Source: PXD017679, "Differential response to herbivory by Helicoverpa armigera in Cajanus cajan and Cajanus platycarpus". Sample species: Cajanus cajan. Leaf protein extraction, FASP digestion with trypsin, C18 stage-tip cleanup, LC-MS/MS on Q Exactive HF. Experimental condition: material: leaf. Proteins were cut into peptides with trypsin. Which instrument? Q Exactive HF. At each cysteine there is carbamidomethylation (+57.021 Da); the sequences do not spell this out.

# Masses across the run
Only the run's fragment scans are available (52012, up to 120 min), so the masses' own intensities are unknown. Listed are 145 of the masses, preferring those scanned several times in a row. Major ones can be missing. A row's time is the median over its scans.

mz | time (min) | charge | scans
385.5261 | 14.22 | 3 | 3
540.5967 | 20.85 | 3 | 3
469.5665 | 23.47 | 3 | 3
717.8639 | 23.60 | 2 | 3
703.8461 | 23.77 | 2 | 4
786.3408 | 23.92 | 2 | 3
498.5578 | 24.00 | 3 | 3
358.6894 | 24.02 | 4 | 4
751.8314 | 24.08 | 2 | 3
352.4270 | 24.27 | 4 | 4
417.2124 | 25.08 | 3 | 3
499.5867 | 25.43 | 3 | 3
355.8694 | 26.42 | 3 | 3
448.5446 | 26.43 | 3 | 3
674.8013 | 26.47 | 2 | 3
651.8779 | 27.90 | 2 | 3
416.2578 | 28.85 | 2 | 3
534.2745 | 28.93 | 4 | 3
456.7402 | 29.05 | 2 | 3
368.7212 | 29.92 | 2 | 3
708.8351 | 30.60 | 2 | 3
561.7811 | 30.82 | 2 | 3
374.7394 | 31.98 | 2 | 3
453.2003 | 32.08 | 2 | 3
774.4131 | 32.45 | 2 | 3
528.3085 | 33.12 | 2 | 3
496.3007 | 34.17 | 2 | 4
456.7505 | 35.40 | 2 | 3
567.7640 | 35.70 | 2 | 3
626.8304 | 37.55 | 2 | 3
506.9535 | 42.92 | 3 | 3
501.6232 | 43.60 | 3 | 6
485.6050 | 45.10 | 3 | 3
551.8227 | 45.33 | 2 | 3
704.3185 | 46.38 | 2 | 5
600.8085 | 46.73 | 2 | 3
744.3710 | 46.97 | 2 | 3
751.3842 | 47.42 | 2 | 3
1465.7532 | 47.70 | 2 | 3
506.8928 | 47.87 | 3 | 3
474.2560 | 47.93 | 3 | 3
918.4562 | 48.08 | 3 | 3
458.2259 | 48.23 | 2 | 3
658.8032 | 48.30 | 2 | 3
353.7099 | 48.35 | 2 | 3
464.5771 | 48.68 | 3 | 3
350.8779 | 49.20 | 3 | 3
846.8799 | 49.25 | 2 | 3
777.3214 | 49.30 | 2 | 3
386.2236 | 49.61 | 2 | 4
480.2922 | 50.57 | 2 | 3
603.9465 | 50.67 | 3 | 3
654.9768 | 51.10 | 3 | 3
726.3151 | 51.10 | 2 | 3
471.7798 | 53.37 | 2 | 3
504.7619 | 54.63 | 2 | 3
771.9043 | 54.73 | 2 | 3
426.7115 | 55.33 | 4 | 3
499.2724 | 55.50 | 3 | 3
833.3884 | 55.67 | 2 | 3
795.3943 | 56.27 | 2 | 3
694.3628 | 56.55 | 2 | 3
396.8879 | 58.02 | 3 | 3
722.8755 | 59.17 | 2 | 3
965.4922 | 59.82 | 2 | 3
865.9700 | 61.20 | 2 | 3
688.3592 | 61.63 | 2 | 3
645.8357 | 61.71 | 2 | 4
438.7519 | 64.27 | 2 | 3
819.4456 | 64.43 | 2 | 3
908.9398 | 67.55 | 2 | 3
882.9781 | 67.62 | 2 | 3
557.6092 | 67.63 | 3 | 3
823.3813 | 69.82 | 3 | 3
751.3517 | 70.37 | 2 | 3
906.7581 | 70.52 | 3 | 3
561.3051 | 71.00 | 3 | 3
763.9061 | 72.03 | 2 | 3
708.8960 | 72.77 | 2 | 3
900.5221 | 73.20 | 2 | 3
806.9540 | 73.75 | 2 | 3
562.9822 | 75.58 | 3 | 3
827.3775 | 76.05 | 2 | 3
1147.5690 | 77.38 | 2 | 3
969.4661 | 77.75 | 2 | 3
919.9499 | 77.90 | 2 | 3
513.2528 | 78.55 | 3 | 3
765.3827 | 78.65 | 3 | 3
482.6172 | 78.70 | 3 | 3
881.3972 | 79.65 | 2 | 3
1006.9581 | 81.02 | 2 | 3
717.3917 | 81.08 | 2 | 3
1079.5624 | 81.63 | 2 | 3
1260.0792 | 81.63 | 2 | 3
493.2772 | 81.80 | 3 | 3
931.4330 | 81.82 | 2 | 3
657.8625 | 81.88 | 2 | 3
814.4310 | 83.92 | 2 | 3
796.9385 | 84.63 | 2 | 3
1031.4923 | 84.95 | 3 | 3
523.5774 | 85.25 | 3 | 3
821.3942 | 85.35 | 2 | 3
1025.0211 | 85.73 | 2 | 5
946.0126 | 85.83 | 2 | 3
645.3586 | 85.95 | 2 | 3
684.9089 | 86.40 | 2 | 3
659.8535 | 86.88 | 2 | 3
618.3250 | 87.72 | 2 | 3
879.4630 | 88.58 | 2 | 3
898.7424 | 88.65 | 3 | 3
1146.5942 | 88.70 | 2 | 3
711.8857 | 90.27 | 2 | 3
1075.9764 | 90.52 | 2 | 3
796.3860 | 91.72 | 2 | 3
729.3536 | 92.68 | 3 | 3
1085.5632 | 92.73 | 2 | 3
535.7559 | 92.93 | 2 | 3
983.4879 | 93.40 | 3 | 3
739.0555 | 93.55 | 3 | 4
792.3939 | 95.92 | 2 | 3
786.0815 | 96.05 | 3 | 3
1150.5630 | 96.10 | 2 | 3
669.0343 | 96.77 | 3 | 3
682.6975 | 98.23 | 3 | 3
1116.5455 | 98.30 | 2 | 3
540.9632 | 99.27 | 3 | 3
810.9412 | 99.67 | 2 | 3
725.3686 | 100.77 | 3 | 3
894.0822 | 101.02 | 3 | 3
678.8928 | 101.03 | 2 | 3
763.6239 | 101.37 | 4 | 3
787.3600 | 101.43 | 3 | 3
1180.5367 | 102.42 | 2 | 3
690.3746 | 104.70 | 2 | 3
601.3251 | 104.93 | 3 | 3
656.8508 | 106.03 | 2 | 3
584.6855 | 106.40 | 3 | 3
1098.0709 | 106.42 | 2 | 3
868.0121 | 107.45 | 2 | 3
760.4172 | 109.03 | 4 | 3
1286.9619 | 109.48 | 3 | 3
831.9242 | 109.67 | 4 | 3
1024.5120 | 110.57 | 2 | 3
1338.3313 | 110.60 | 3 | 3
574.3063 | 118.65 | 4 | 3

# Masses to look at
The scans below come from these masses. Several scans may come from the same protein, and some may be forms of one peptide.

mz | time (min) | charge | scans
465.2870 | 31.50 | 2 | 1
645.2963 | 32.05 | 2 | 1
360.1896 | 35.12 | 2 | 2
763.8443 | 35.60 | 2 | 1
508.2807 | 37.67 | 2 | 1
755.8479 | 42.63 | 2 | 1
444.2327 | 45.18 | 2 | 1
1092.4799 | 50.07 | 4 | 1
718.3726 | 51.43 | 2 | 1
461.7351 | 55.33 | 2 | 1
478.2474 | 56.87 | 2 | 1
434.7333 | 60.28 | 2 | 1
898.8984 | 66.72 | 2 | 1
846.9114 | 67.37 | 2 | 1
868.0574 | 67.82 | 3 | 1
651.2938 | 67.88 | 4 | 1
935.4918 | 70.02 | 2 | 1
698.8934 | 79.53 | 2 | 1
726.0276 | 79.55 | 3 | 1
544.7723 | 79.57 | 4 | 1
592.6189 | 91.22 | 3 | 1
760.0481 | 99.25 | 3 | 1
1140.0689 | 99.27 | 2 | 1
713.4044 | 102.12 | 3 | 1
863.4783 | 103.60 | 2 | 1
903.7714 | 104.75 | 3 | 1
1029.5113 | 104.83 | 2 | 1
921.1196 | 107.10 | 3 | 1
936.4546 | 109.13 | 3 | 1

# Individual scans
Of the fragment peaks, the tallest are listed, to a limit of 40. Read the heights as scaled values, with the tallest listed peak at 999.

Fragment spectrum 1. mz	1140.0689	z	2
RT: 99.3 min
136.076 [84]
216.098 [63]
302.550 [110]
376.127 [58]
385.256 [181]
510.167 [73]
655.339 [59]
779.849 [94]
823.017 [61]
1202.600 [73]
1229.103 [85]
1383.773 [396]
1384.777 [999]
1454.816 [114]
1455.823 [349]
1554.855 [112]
Best candidate: SQCAYDVAPGGLLASVYHLTR selected as M+1
Probability correct: 60%
Matched peaks:
  1383.773 y13+
  1454.816 y14+
  216.098 b2+
  376.127 b3+
  510.167 int. CAYD
  136.076 Y immonium
  1384.777 y13+ iso1
  1455.823 y14+ iso1

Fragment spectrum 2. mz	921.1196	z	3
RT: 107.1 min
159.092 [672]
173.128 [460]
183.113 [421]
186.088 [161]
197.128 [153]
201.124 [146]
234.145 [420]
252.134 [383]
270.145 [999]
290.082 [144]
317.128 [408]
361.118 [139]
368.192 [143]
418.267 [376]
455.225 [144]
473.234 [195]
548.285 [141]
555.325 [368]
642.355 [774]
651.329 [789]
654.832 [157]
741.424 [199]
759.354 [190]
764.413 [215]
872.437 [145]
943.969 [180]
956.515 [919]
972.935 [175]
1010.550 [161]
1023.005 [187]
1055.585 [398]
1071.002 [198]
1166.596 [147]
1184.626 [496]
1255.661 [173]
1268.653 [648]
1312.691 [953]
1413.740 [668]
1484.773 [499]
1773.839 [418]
Best candidate: ISSINAMSALCEATGAEVSQVSHALSK
Probability correct: 99%
Matched peaks:
  234.145 y2+
  418.267 y4+
  555.325 y5+
  642.355 y6+
  741.424 y7+
  956.515 y9+
  1055.585 y10+
  1184.626 y11+
  1255.661 y12+
  1312.691 y13+
  1413.740 y14+
  1484.773 y15+
  1773.839 y17+
  943.969 y18++
  1023.005 y20++
  201.124 b2+
  183.113 b2-H2O+
  270.145 b3-H2O+
  173.128 a2+
  186.088 int. NA
  290.082 int. CE
  317.128 int. NAM
  361.118 int. CEA

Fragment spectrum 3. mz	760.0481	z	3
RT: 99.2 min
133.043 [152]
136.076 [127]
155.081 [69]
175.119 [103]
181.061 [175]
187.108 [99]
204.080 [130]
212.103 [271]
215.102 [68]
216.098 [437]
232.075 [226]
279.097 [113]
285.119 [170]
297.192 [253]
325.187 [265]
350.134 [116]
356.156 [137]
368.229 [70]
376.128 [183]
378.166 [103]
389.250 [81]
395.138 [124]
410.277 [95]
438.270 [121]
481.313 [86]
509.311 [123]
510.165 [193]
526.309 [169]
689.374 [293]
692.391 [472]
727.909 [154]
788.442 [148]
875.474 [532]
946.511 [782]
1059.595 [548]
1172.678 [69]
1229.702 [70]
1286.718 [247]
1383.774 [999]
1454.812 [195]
Best candidate: SQCAYDVAPGGLLASVYHLTR
Probability correct: 99%
Matched peaks:
  175.119 y1+
  389.250 y3+
  526.309 y4+
  689.374 y5+
  788.442 y6+
  875.474 y7+
  946.511 y8+
  1059.595 y9+
  1172.678 y10+
  1229.702 y11+
  1286.718 y12+
  1383.774 y13+
  692.391 y13++
  1454.812 y14+
  727.909 y14++
  216.098 b2+
  376.128 b3+
  155.081 int. PG
  187.108 int. SV
  204.080 int. CA-CO
  212.103 int. PGG
  215.102 int. DV
  232.075 int. CA
  279.097 int. YD
  325.187 int. VAPG
  350.134 int. AYD
  378.166 int. YDV
  395.138 int. CAY
  438.270 int. PGGLL
  509.311 int. PGGLLA
  510.165 int. CAYD
  133.043 C(cam) immonium
  136.076 Y immonium

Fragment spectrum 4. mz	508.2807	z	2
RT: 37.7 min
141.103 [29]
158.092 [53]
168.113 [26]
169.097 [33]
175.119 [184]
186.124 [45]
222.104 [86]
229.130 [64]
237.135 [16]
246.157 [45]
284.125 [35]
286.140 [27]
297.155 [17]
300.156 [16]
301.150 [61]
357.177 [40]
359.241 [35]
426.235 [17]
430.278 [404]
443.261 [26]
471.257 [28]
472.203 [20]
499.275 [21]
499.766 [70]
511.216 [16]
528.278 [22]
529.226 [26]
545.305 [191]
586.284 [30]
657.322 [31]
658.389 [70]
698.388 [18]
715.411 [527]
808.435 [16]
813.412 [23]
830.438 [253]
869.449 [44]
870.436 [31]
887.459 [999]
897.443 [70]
Best candidate: KGDGLDAIAR
Probability correct: 99%
Matched peaks:
  175.119 y1+
  246.157 y2+
  359.241 y3+
  430.278 y4+
  545.305 y5+
  658.389 y6+
  715.411 y7+
  830.438 y8+
  887.459 y9+
  186.124 b2+
  301.150 b3+
  471.257 b5+
  586.284 b6+
  657.322 b7+
  158.092 y1-NH3+
  229.130 y2-NH3+
  528.278 y5-NH3+
  698.388 y7-NH3+
  813.412 y8-NH3+
  869.449 y9-H2O+
  870.436 y9-NH3+
  168.113 b2-H2O+
  169.097 b2-NH3+
  284.125 b3-NH3+
  443.261 a5+
  499.275 precursor-H2O++
  499.766 precursor-NH3++
  286.140 int. DGL
  300.156 int. LDA
  357.177 int. GLDA

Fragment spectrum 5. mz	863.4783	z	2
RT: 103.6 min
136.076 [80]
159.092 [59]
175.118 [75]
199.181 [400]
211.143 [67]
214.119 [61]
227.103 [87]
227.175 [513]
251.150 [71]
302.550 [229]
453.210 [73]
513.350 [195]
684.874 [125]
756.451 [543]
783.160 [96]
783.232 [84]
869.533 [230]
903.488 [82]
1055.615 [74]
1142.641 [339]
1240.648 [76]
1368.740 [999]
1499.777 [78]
Best candidate: ILMPESWIGWPLRK
Probability correct: 99%
Matched peaks:
  513.350 y4+
  756.451 y6+
  869.533 y7+
  1055.615 y8+
  1142.641 y9+
  1368.740 y11+
  684.874 y11++
  1499.777 y12+
  227.175 b2+
  199.181 a2+
  211.143 int. PL
  227.103 int. PE
  159.092 W immonium

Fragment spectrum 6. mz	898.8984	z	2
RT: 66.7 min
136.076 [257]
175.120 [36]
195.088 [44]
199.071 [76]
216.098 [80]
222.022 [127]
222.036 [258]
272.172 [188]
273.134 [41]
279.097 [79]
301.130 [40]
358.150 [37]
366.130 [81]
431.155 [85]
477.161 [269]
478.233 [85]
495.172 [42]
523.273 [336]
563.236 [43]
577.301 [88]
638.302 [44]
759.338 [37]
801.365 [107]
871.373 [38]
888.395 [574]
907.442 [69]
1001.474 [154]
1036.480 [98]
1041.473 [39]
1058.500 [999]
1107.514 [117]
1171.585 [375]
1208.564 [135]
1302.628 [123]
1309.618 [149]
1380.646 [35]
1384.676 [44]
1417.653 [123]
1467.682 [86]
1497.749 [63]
Best candidate: ESYDMLGISYDNHPR
Probability correct: 99%
Matched peaks:
  175.120 y1+
  272.172 y2+
  523.273 y4+
  638.302 y5+
  801.365 y6+
  888.395 y7+
  1001.474 y8+
  1058.500 y9+
  1171.585 y10+
  1302.628 y11+
  1417.653 y12+
  495.172 b4+
  871.373 y7-NH3+
  1041.473 y9-NH3+
  199.071 b2-H2O+
  477.161 b4-H2O+
  279.097 int. YD
  366.130 int. SYD
  136.076 Y immonium

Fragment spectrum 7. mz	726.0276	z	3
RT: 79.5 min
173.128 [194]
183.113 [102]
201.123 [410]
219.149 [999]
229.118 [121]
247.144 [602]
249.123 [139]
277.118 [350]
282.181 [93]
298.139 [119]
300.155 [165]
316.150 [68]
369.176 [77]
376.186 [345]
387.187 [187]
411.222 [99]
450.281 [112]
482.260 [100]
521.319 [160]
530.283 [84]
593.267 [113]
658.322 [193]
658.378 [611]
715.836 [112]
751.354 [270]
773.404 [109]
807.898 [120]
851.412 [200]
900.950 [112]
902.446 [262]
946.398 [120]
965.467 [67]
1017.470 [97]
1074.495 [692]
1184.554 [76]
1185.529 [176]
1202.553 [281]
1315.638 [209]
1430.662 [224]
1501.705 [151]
Best candidate: VFEVSLADLQGDEDHAFRK
Probability correct: 99%
Matched peaks:
  450.281 y3+
  521.319 y4+
  658.378 y5+
  773.404 y6+
  902.446 y7+
  1017.470 y8+
  1074.495 y9+
  1202.553 y10+
  1315.638 y11+
  658.322 y11++
  1430.662 y12+
  715.836 y12++
  1501.705 y13+
  751.354 y13++
  807.898 y14++
  851.412 y15++
  900.950 y16++
  965.467 y17++
  247.144 b2+
  376.186 b3+
  1185.529 y10-NH3+
  593.267 y10-NH3++
  219.149 a2+
  173.128 int. SL-CO
  183.113 int. SL-H2O
  201.123 int. SL
  229.118 int. EV
  249.123 int. FE-CO
  277.118 int. FE
  298.139 int. EVS-H2O
  300.155 int. LAD
  316.150 int. EVS
  387.187 int. SLAD

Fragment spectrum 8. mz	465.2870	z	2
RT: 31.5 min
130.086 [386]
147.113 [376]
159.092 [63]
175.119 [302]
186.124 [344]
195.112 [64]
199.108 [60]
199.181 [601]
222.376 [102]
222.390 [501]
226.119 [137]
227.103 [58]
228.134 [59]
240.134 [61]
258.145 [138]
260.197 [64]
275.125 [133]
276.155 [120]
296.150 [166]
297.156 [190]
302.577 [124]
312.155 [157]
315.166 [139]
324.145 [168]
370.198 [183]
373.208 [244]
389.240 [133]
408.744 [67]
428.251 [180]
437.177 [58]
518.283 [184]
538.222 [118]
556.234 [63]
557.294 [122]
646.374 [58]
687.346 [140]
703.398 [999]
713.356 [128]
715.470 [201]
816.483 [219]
Best candidate: IIGKEIEK
Probability correct: 90%
Also possible: LIGKELEK [5%]
Matched peaks, assuming the first:
  147.113 y1+
  276.155 y2+
  389.240 y3+
  518.283 y4+
  646.374 y5+
  703.398 y6+
  816.483 y7+
  408.744 y7++
  130.086 y1-NH3+
  258.145 y2-H2O+
  199.181 a2+
  186.124 int. GK
  297.156 int. GKE-H2O
  315.166 int. GKE
  428.251 int. IGKE

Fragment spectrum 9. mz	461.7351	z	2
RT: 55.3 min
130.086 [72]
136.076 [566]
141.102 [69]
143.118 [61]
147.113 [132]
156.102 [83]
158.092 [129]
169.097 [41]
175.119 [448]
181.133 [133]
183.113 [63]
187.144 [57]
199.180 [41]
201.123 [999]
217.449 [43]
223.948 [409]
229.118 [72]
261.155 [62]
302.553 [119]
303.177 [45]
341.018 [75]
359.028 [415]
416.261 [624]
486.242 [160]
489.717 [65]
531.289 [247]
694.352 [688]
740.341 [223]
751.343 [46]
Best candidate: DIYDLGAR
Probability correct: 99%
Matched peaks:
  175.119 y1+
  303.177 y3+
  416.261 y4+
  531.289 y5+
  694.352 y6+
  229.118 b2+
  158.092 y1-NH3+
  201.123 a2+
  136.076 Y immonium

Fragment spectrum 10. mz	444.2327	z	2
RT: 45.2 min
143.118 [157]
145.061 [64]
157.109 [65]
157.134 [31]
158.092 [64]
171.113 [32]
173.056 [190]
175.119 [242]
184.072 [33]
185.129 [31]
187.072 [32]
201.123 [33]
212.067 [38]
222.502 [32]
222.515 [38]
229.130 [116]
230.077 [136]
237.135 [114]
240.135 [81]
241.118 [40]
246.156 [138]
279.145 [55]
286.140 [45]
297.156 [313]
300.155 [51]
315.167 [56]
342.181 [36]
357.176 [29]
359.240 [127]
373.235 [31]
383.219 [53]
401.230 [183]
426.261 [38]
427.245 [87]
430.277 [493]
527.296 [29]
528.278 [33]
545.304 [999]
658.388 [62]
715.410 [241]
Against scan 4, this peptide measures about 128.10 Da lighter. Recurring here: that scan's y1+, y2+, y3+, y4+, y5+, y6+ and y7+. Shifted by that mass: that scan's b3+ to 173.056 (b2+ here).
Best candidate: GDGLDAIAR
Probability correct: 99%
Matched peaks:
  175.119 y1+
  246.156 y2+
  359.240 y3+
  430.277 y4+
  545.304 y5+
  658.388 y6+
  715.410 y7+
  173.056 b2+
  230.077 b3+
  157.109 y1-H2O+
  158.092 y1-NH3+
  229.130 y2-NH3+
  527.296 y5-H2O+
  528.278 y5-NH3+
  212.067 b3-H2O+
  145.061 a2+
  143.118 int. GL-CO
  157.134 int. AI-CO
  171.113 int. GL
  185.129 int. AI
  187.072 int. DA
  286.140 int. DGL
  300.155 int. LDA
  357.176 int. GLDA

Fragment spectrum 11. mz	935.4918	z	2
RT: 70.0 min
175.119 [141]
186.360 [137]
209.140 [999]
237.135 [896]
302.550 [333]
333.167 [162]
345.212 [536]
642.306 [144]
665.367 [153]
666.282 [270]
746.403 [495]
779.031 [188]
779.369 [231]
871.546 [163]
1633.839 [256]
Best candidate: HVNEADIVFVSVNTPTK
Probability correct: 90%
Matched peaks:
  345.212 y3+
  746.403 y7+
  1633.839 y15+
  237.135 b2+
  666.282 b6+
  779.369 b7+
  333.167 b3-H2O+
  209.140 a2+

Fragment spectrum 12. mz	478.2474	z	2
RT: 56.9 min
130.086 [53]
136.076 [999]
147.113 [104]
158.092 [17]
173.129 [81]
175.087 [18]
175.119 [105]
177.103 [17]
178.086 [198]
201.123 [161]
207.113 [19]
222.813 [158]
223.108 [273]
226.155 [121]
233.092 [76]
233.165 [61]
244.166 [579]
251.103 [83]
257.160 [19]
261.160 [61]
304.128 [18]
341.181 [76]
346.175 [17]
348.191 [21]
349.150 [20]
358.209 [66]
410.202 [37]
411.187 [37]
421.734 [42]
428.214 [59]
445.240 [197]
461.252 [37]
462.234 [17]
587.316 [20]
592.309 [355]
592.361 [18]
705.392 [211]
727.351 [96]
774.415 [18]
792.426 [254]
Best candidate: YSLFSNPK
Probability correct: 99%
Matched peaks:
  147.113 y1+
  244.166 y2+
  358.209 y3+
  445.240 y4+
  592.309 y5+
  705.392 y6+
  792.426 y7+
  251.103 b2+
  130.086 y1-NH3+
  226.155 y2-H2O+
  341.181 y3-NH3+
  428.214 y4-NH3+
  774.415 y7-H2O+
  233.092 b2-H2O+
  346.175 b3-H2O+
  223.108 a2+
  173.129 int. SL-CO
  201.123 int. SL
  233.165 int. LF-CO
  261.160 int. LF
  348.191 int. SLF
  349.150 int. FSN
  462.234 int. LFSN
  136.076 Y immonium

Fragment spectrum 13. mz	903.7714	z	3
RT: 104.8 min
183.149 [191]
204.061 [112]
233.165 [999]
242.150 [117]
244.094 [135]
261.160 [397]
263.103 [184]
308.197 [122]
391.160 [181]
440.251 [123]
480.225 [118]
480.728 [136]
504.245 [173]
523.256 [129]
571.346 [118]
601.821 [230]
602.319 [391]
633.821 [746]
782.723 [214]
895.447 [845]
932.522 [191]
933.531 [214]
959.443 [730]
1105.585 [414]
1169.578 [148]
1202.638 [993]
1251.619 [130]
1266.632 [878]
Best candidate: FIFDQISTGAFSEPPLPLSM[Oxidation]ACHK
Probability correct: 60%
Matched peaks:
  959.443 y8+
  480.225 y8++
  1169.578 y10+
  1266.632 y11+
  633.821 y11++
  261.160 b2+
  523.256 b4+
  895.447 y8-CH4SO+
  1105.585 y10-CH4SO+
  1202.638 y11-CH4SO+
  601.821 y11-CH4SO++
  233.165 a2+
  242.150 int. QI
  244.094 int. DQ
  263.103 int. FD
  308.197 int. PPL
  391.160 int. FDQ
  504.245 int. IFDQ
  480.728 y8++ iso1

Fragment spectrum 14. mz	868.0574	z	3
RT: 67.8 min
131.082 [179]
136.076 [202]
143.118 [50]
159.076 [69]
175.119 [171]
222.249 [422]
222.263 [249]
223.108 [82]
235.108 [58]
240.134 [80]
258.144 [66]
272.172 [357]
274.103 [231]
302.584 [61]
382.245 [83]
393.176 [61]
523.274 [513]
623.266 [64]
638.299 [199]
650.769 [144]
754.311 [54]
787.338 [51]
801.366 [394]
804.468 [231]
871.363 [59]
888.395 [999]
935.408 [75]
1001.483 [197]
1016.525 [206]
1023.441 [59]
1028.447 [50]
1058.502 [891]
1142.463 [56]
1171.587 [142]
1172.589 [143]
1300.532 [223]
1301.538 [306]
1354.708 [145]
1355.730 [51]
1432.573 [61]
Against scan 6, the neutral mass is about 805.37 Da heavier. Recurring here: that scan's y2+, y4+, y5+, y6+, y7+, y8+, y9+ and y10+. Shifted by that mass: scan 6's b4+ to 1300.532 (b11+ here).
Best candidate: SADFQEKESYDMLGISYDNHPR
Probability correct: 99%
Matched peaks:
  175.119 y1+
  272.172 y2+
  523.274 y4+
  638.299 y5+
  801.366 y6+
  888.395 y7+
  1001.483 y8+
  1058.502 y9+
  1171.587 y10+
  159.076 b2+
  274.103 b3+
  935.408 b8+
  1300.532 b11+
  650.769 b11++
  871.363 y7-NH3+
  131.082 a2+
  240.134 int. EK-H2O
  258.144 int. EK
  136.076 Y immonium
  1172.589 y10+ iso1
  1301.538 b11+ iso1

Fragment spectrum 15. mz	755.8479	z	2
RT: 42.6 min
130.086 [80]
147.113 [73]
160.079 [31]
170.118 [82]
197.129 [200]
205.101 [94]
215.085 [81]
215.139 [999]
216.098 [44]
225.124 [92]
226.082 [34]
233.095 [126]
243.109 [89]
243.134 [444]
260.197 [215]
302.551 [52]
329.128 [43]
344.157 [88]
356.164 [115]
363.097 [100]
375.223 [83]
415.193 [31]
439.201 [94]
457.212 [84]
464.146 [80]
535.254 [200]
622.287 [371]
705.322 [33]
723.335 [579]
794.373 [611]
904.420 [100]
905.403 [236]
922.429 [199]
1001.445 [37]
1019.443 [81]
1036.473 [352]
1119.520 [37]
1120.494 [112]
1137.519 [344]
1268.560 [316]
Best candidate: EIMTNQATSCDLK
Probability correct: 99%
Matched peaks:
  147.113 y1+
  260.197 y2+
  375.223 y3+
  535.254 y4+
  622.287 y5+
  723.335 y6+
  794.373 y7+
  922.429 y8+
  1036.473 y9+
  1137.519 y10+
  1268.560 y11+
  243.134 b2+
  130.086 y1-NH3+
  705.322 y6-H2O+
  904.420 y8-H2O+
  905.403 y8-NH3+
  1019.443 y9-NH3+
  1119.520 y10-H2O+
  1120.494 y10-NH3+
  225.124 b2-H2O+
  356.164 b3-H2O+
  457.212 b4-H2O+
  215.139 a2+
  205.101 int. MT-CO
  215.085 int. MT-H2O
  216.098 int. TN
  233.095 int. MT
  243.109 int. NQ
  344.157 int. TNQ
  363.097 int. SCD
  415.193 int. TNQA
  464.146 int. TSCD

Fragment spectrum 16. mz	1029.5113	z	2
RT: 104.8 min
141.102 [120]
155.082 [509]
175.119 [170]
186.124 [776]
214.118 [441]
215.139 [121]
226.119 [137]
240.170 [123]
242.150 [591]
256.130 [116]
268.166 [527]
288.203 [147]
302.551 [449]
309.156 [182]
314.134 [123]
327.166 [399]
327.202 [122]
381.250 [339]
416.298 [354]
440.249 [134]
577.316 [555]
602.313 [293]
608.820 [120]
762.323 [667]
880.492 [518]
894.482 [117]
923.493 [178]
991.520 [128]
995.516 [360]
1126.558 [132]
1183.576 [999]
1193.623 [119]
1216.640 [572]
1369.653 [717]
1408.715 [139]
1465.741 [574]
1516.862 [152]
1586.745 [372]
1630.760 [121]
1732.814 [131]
Best candidate: NVLTNFWGMDFTTDKLR
Probability correct: 99%
Matched peaks:
  175.119 y1+
  288.203 y2+
  416.298 y3+
  880.492 y7+
  995.516 y8+
  1126.558 y9+
  1183.576 y10+
  1369.653 y11+
  1630.760 y13+
  214.118 b2+
  327.202 b3+
  186.124 a2+

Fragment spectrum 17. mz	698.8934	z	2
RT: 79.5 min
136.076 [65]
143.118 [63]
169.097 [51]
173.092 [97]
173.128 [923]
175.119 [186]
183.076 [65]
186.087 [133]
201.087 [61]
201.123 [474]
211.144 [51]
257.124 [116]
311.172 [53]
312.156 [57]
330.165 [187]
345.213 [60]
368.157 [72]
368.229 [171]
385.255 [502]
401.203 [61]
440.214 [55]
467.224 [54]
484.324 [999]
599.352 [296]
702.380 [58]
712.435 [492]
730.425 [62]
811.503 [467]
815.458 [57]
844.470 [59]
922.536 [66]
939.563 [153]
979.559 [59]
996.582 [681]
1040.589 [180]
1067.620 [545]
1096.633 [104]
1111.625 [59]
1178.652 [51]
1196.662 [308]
Best candidate: SLEAGQVLDVPLR
Probability correct: 99%
Matched peaks:
  175.119 y1+
  385.255 y3+
  484.324 y4+
  599.352 y5+
  712.435 y6+
  811.503 y7+
  939.563 y8+
  996.582 y9+
  1067.620 y10+
  1196.662 y11+
  201.123 b2+
  330.165 b3+
  401.203 b4+
  368.229 y3-NH3+
  922.536 y8-NH3+
  979.559 y9-NH3+
  1178.652 y11-H2O+
  312.156 b3-H2O+
  440.214 b5-H2O+
  173.128 a2+
  173.092 int. EA-CO
  183.076 int. EA-H2O
  186.087 int. GQ
  201.087 int. EA
  211.144 int. PL
  257.124 int. AGQ

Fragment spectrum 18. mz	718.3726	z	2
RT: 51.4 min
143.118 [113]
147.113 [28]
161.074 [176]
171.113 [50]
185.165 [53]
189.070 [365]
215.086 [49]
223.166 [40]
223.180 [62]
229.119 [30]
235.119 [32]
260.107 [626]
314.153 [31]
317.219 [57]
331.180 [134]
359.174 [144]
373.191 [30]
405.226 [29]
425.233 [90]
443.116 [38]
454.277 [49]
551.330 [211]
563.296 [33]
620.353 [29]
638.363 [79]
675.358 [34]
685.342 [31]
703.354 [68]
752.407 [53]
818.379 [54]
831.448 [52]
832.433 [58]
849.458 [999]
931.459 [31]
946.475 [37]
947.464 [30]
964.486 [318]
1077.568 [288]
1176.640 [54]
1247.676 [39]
Best candidate: MGASGNNFLQVVAK
Probability correct: 40%
Matched peaks:
  147.113 y1+
  317.219 y3+
  1176.640 y11+
  1247.676 y12+
  189.070 b2+
  260.107 b3+
  161.074 a2+

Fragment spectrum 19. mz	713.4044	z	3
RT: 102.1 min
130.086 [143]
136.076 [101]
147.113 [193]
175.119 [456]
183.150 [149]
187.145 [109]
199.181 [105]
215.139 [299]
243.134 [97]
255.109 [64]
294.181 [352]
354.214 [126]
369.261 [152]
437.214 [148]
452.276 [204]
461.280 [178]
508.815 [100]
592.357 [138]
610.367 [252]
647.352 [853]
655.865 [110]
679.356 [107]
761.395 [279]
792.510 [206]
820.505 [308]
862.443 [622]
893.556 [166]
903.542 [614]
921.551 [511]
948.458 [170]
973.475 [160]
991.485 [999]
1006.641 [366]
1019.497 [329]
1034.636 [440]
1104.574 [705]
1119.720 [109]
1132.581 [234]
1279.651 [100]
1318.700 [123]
Best candidate: VLRPGSPITLIETNPLFDR
Probability correct: 99%
Matched peaks:
  175.119 y1+
  437.214 y3+
  647.352 y5+
  761.395 y6+
  862.443 y7+
  991.485 y8+
  1104.574 y9+
  1318.700 y11+
  369.261 b3+
  610.367 b6+
  354.214 b7++
  820.505 b8+
  921.551 b9+
  461.280 b9++
  1034.636 b10+
  973.475 y8-H2O+
  592.357 b6-H2O+
  903.542 b9-H2O+
  452.276 b9-H2O++
  508.815 b10-H2O++
  792.510 a8+
  893.556 a9+
  1006.641 a10+
  187.145 int. IT-CO
  215.139 int. IT
  243.134 int. IE

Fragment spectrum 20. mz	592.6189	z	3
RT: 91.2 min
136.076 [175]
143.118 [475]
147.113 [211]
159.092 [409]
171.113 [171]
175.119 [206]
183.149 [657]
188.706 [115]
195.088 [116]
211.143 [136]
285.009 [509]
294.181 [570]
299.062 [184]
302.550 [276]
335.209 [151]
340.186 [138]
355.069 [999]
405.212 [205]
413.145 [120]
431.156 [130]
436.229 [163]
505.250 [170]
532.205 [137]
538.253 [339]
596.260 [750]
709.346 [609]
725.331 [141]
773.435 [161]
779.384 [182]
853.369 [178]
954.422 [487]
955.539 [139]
Best candidate: GAHGICILTEWDEFK
Probability correct: 99%
Matched peaks:
  147.113 y1+
  294.181 y2+
  538.253 y4+
  853.369 y6+
  954.422 y7+
  436.229 b5+
  596.260 b6+
  709.346 b7+
  405.212 y3-H2O+
  143.118 int. GI-CO
  171.113 int. GI
  195.088 int. HG
  413.145 int. EWD-H2O
  431.156 int. EWD
  532.205 int. TEWD
  159.092 W immonium

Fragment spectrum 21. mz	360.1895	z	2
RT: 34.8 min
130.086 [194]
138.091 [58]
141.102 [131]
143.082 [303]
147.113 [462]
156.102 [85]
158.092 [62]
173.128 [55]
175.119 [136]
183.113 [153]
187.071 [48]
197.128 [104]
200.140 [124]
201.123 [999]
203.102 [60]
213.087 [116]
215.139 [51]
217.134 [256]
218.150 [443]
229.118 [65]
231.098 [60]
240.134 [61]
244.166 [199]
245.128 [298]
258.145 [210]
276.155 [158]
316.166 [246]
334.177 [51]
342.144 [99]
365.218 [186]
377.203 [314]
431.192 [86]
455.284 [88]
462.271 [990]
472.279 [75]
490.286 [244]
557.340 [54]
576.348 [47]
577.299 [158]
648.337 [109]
Best candidate: AADPFAK
Probability correct: 99%
Matched peaks:
  147.113 y1+
  218.150 y2+
  365.218 y3+
  462.271 y4+
  577.299 y5+
  648.337 y6+
  143.082 b2+
  130.086 y1-NH3+
  200.140 y2-H2O+
  201.123 y2-NH3+
  187.071 int. AD
  213.087 int. DP
  217.134 int. PF-CO
  245.128 int. PF
  316.166 int. PFA
  431.192 int. ADPF

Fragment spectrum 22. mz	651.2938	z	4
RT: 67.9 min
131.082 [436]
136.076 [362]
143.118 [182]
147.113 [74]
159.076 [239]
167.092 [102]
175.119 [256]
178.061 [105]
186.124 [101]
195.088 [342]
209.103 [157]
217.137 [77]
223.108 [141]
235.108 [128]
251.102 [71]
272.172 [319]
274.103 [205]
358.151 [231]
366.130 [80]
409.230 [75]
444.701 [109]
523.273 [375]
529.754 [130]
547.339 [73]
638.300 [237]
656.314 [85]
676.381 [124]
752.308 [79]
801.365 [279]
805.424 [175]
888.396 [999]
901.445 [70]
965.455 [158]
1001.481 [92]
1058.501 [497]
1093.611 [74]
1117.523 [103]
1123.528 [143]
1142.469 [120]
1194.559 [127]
The same neutral mass as scan 14, at another charge and at about the same time. Recurring here: scan 14's y1+, y2+, y4+, y5+, y6+, y7+, y8+ and y9+.
Best candidate: SADFQEKESYDMLGISYDNHPR
Probability correct: 99%
Matched peaks:
  175.119 y1+
  272.172 y2+
  409.230 y3+
  523.273 y4+
  638.300 y5+
  801.365 y6+
  888.396 y7+
  444.701 y7++
  1001.481 y8+
  1058.501 y9+
  529.754 y9++
  159.076 b2+
  274.103 b3+
  131.082 a2+
  223.108 int. SY-CO
  251.102 int. SY
  366.130 int. SYD
  136.076 Y immonium
Likely co-fragmented peptide: GHYLNATAGTCEEMIKR, 3+, precursor 650.98. Ions: b2+ 195.088, b3+ 358.151, y4+ 547.339, b6+ 656.314, y5+ 676.381, y6+ 805.424, y7+ 965.455, y9+ 1123.528, y10+ 1194.559

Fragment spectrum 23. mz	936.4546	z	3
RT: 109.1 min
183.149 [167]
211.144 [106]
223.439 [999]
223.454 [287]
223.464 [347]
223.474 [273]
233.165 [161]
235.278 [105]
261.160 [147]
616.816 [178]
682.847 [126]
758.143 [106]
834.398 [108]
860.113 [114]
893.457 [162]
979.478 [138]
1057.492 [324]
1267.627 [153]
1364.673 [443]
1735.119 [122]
Best candidate: FIFDQISTGAFSEPPLPLSMACHKN
Probability correct: 60%
Matched peaks:
  1057.492 y9+
  1267.627 y11+
  1364.673 y12+
  682.847 y12++
  261.160 b2+
  834.398 b7-NH3+
  233.165 a2+

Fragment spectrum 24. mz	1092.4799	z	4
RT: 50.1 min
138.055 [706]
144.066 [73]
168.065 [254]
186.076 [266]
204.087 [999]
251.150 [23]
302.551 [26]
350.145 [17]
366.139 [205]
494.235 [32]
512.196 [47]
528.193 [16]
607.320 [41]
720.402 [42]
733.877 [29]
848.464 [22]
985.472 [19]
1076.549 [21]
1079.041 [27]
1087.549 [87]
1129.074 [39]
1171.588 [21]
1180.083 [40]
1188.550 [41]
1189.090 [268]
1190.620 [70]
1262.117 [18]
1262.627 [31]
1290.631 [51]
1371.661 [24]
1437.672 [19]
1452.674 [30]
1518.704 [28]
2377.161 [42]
Best candidate: HLQDILGANNLPSNATNSHK, glycosylated (about 2223 Da of glycan, composition uncertain)
Probability correct: 90%
Matched peaks:
  251.150 b2+
  494.235 b4+
  607.320 b5+
  720.402 b6+
  848.464 b8+
  1076.549 b10+
  138.055 oxonium HexNAc fragment
  144.066 oxonium HexNAc fragment
  168.065 oxonium HexNAc-2H2O
  186.076 oxonium HexNAc-H2O
  204.087 oxonium HexNAc
  366.139 oxonium HexHexNAc
  512.196 oxonium HexHexNAcFuc
  528.193 oxonium Hex2HexNAc
  1437.672 Y4++
  1518.704 Y5++

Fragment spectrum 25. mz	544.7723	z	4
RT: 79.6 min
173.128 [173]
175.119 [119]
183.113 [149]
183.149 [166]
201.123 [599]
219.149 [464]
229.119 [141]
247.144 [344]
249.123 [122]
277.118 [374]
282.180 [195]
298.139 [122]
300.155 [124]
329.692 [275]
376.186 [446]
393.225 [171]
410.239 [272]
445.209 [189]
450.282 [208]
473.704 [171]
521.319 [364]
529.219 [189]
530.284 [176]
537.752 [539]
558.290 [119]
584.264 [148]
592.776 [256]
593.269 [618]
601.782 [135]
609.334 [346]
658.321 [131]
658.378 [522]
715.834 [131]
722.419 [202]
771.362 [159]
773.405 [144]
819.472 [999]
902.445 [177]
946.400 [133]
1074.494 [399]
The same neutral mass as scan 7, at another charge and at about the same time. Recurring here: that scan's y3+, y4+, y5+, y6+, y7+, y9+, y11++ and y12++.
Best candidate: VFEVSLADLQGDEDHAFRK
Probability correct: 99%
Matched peaks:
  450.282 y3+
  521.319 y4+
  658.378 y5+
  329.692 y5++
  773.405 y6+
  902.445 y7+
  1074.494 y9+
  537.752 y9++
  601.782 y10++
  658.321 y11++
  715.834 y12++
  247.144 b2+
  376.186 b3+
  592.776 y10-H2O++
  593.269 y10-NH3++
  219.149 a2+
  173.128 int. SL-CO
  183.113 int. SL-H2O
  201.123 int. SL
  229.119 int. EV
  249.123 int. FE-CO
  277.118 int. FE
  300.155 int. LAD

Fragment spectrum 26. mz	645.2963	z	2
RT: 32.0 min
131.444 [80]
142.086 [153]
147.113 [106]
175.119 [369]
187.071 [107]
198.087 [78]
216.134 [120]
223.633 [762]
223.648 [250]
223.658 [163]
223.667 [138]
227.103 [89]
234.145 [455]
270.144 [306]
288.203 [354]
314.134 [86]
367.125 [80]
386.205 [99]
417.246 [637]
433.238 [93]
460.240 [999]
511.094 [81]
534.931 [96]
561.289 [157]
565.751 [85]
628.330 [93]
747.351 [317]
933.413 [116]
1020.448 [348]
Best candidate: none found

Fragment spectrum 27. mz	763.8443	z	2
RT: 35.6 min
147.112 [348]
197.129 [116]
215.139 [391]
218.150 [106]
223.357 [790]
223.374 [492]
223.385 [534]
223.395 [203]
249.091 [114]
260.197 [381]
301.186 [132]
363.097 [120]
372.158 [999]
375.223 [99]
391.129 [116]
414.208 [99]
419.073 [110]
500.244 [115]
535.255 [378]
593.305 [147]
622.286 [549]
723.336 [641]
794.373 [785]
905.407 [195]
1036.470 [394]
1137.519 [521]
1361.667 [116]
Relative to scan 15, the neutral mass is about 15.99 Da heavier. The peaks in common include scan 15's y2+, y3+, y4+, y5+, y6+, y7+, y9+ and y10+.
Best candidate: EIM[Oxidation]TNQATSCDLK
Probability correct: 99%
Matched peaks:
  147.112 y1+
  260.197 y2+
  375.223 y3+
  535.255 y4+
  622.286 y5+
  723.336 y6+
  794.373 y7+
  1036.470 y9+
  1137.519 y10+
  905.407 b8+
  372.158 b3-H2O+
  215.139 a2+
  249.091 int. M[Oxidation]T
  363.097 int. SCD

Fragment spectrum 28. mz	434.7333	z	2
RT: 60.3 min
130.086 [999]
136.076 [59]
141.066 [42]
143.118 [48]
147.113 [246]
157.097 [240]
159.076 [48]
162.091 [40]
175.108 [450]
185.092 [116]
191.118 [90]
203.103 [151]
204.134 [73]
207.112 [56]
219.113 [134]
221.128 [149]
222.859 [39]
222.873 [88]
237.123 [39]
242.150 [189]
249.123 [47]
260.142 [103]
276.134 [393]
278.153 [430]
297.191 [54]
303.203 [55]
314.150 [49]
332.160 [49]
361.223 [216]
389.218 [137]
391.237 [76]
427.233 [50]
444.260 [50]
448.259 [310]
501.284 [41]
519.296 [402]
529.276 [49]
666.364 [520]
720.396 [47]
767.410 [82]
Best candidate: TTFAGLMK
Probability correct: 99%
Matched peaks:
  147.113 y1+
  278.153 y2+
  391.237 y3+
  448.259 y4+
  519.296 y5+
  666.364 y6+
  767.410 y7+
  203.103 b2+
  130.086 y1-NH3+
  260.142 y2-H2O+
  185.092 b2-H2O+
  332.160 b3-H2O+
  175.108 a2+
  191.118 int. FA-CO
  219.113 int. FA
  221.128 int. TF-CO
  242.150 int. AGL
  249.123 int. TF
  276.134 int. FAG
  389.218 int. FAGL

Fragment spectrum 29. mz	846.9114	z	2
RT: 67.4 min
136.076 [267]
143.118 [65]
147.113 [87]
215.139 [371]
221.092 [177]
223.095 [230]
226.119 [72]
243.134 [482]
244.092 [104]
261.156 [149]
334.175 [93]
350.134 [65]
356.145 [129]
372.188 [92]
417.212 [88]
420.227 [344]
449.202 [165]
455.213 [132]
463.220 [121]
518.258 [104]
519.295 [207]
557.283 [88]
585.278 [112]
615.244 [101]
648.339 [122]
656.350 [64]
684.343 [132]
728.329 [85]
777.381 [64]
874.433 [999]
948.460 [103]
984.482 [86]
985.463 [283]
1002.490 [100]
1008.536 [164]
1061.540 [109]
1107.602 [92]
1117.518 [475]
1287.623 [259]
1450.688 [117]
Best candidate: IEYGIDQPEEVCIK
Probability correct: 99%
Matched peaks:
  147.113 y1+
  420.227 y3+
  519.295 y4+
  648.339 y5+
  777.381 y6+
  874.433 y7+
  1002.490 y8+
  1117.518 y9+
  1287.623 y11+
  1450.688 y12+
  243.134 b2+
  463.220 b4+
  984.482 y8-H2O+
  985.463 y8-NH3+
  215.139 a2+
  221.092 int. YG
  226.119 int. QP
  244.092 int. DQ
  334.175 int. YGI
  350.134 int. EYG
  356.145 int. PEE
  449.202 int. YGID
  455.213 int. PEEV
  615.244 int. PEEVC
  728.329 int. PEEVCI
  136.076 Y immonium

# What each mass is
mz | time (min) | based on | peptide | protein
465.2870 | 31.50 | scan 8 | IIGKEIEK | Small ribosomal subunit protein eS1 (A0A151U6P5)
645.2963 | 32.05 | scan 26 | unknown | -
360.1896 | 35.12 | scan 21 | AADPFAK | Small ribosomal subunit protein eS1 (A0A151U6P5)
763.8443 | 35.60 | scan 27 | EIM[Oxidation]TNQATSCDLK | Small ribosomal subunit protein eS1 (A0A151U6P5)
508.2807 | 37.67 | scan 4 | KGDGLDAIAR | LysM domain-containing GPI-anchored protein 2 (A0A151S642)
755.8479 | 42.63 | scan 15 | EIMTNQATSCDLK | Small ribosomal subunit protein eS1 (A0A151U6P5)
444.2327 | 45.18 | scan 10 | GDGLDAIAR | LysM domain-containing GPI-anchored protein 2 (A0A151S642)
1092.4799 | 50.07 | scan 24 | HLQDILGANNLPSNATNSHK plus an N-glycan near 2223 Da; its composition is open | LysM domain-containing GPI-anchored protein 2 (A0A151S642)
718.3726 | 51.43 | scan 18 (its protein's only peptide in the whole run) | MGASGNNFLQVVAK (only a guess) | HVA22-like protein (A0A151TFP9), if the peptide is right (rests on one peptide)
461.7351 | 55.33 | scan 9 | DIYDLGAR | Esterase (A0A151RSX3)
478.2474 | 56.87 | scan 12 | YSLFSNPK | Esterase (A0A151RSX3)
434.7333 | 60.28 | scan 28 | TTFAGLMK | LysM domain-containing GPI-anchored protein 2 (A0A151S642)
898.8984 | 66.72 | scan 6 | ESYDMLGISYDNHPR | ndhJ
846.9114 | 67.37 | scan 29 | IEYGIDQPEEVCIK | ndhJ
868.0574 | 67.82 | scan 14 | SADFQEKESYDMLGISYDNHPR | ndhJ
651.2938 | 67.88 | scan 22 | SADFQEKESYDMLGISYDNHPR | ndhJ
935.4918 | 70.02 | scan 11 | HVNEADIVFVSVNTPTK | UDP-glucose 6-dehydrogenase (A0A151SL40)
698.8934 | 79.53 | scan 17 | SLEAGQVLDVPLR | LysM domain-containing GPI-anchored protein 2 (A0A151S642)
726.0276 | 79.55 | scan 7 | VFEVSLADLQGDEDHAFRK | Small ribosomal subunit protein eS1 (A0A151U6P5)
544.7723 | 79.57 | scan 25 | VFEVSLADLQGDEDHAFRK | Small ribosomal subunit protein eS1 (A0A151U6P5)
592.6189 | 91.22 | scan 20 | GAHGICILTEWDEFK | UDP-glucose 6-dehydrogenase (A0A151SL40)
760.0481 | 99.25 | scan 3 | SQCAYDVAPGGLLASVYHLTR | ndhJ
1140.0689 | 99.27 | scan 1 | SQCAYDVAPGGLLASVYHLTR selected as M+1 (uncertain) | ndhJ, if the peptide is right
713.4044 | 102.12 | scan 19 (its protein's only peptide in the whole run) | VLRPGSPITLIETNPLFDR | Shikimate kinase (A0A151RA83) (rests on one peptide)
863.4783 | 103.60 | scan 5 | ILMPESWIGWPLRK | ndhJ
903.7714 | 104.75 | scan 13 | FIFDQISTGAFSEPPLPLSM[Oxidation]ACHK (uncertain) | Esterase (A0A151RSX3), if the peptide is right
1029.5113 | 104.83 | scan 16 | NVLTNFWGMDFTTDKLR | Small ribosomal subunit protein eS1 (A0A151U6P5)
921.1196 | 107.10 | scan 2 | ISSINAMSALCEATGAEVSQVSHALSK | UDP-glucose 6-dehydrogenase (A0A151SL40)
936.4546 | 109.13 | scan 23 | FIFDQISTGAFSEPPLPLSMACHKN (uncertain) | Esterase (A0A151RSX3), if the peptide is right

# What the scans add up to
- Scans 2, 11 and 20: 3 peptides of UDP-glucose 6-dehydrogenase (KK1_001673, A0A151SL40). These scans cover residues 75-91, 142-168 and 313-327 of its 372 residues.
- Scans 3, 5, 6, 14, 22 and 29: 5 peptides of NAD(P)H-quinone oxidoreductase subunit J, chloroplastic (ndhJ, A0A1D8DAP6). These scans cover residues 53-87, 106-127 and 131-144 of its 158 residues. Scan 1 may belong here too.
- Scans 4, 10, 17, 24 and 28: 5 peptides of LysM domain-containing GPI-anchored protein 2 (KK1_027980, A0A151S642). These scans cover residues 60-79, 111-128 and 204-216 of its 360 residues.
- Scans 7, 8, 15, 16, 21, 25 and 27: 5 peptides of Small ribosomal subunit protein eS1 (KK1_007692, A0A151U6P5). These scans cover residues 20-26, 65-83, 95-111, 170-182 and 192-199 of its 261 residues.
- Scans 9 and 12: 2 peptides of Esterase (KK1_032768, A0A151RSX3). These scans cover residues 215-222 and 293-300 of its 387 residues. Scans 13 and 23 may belong here too.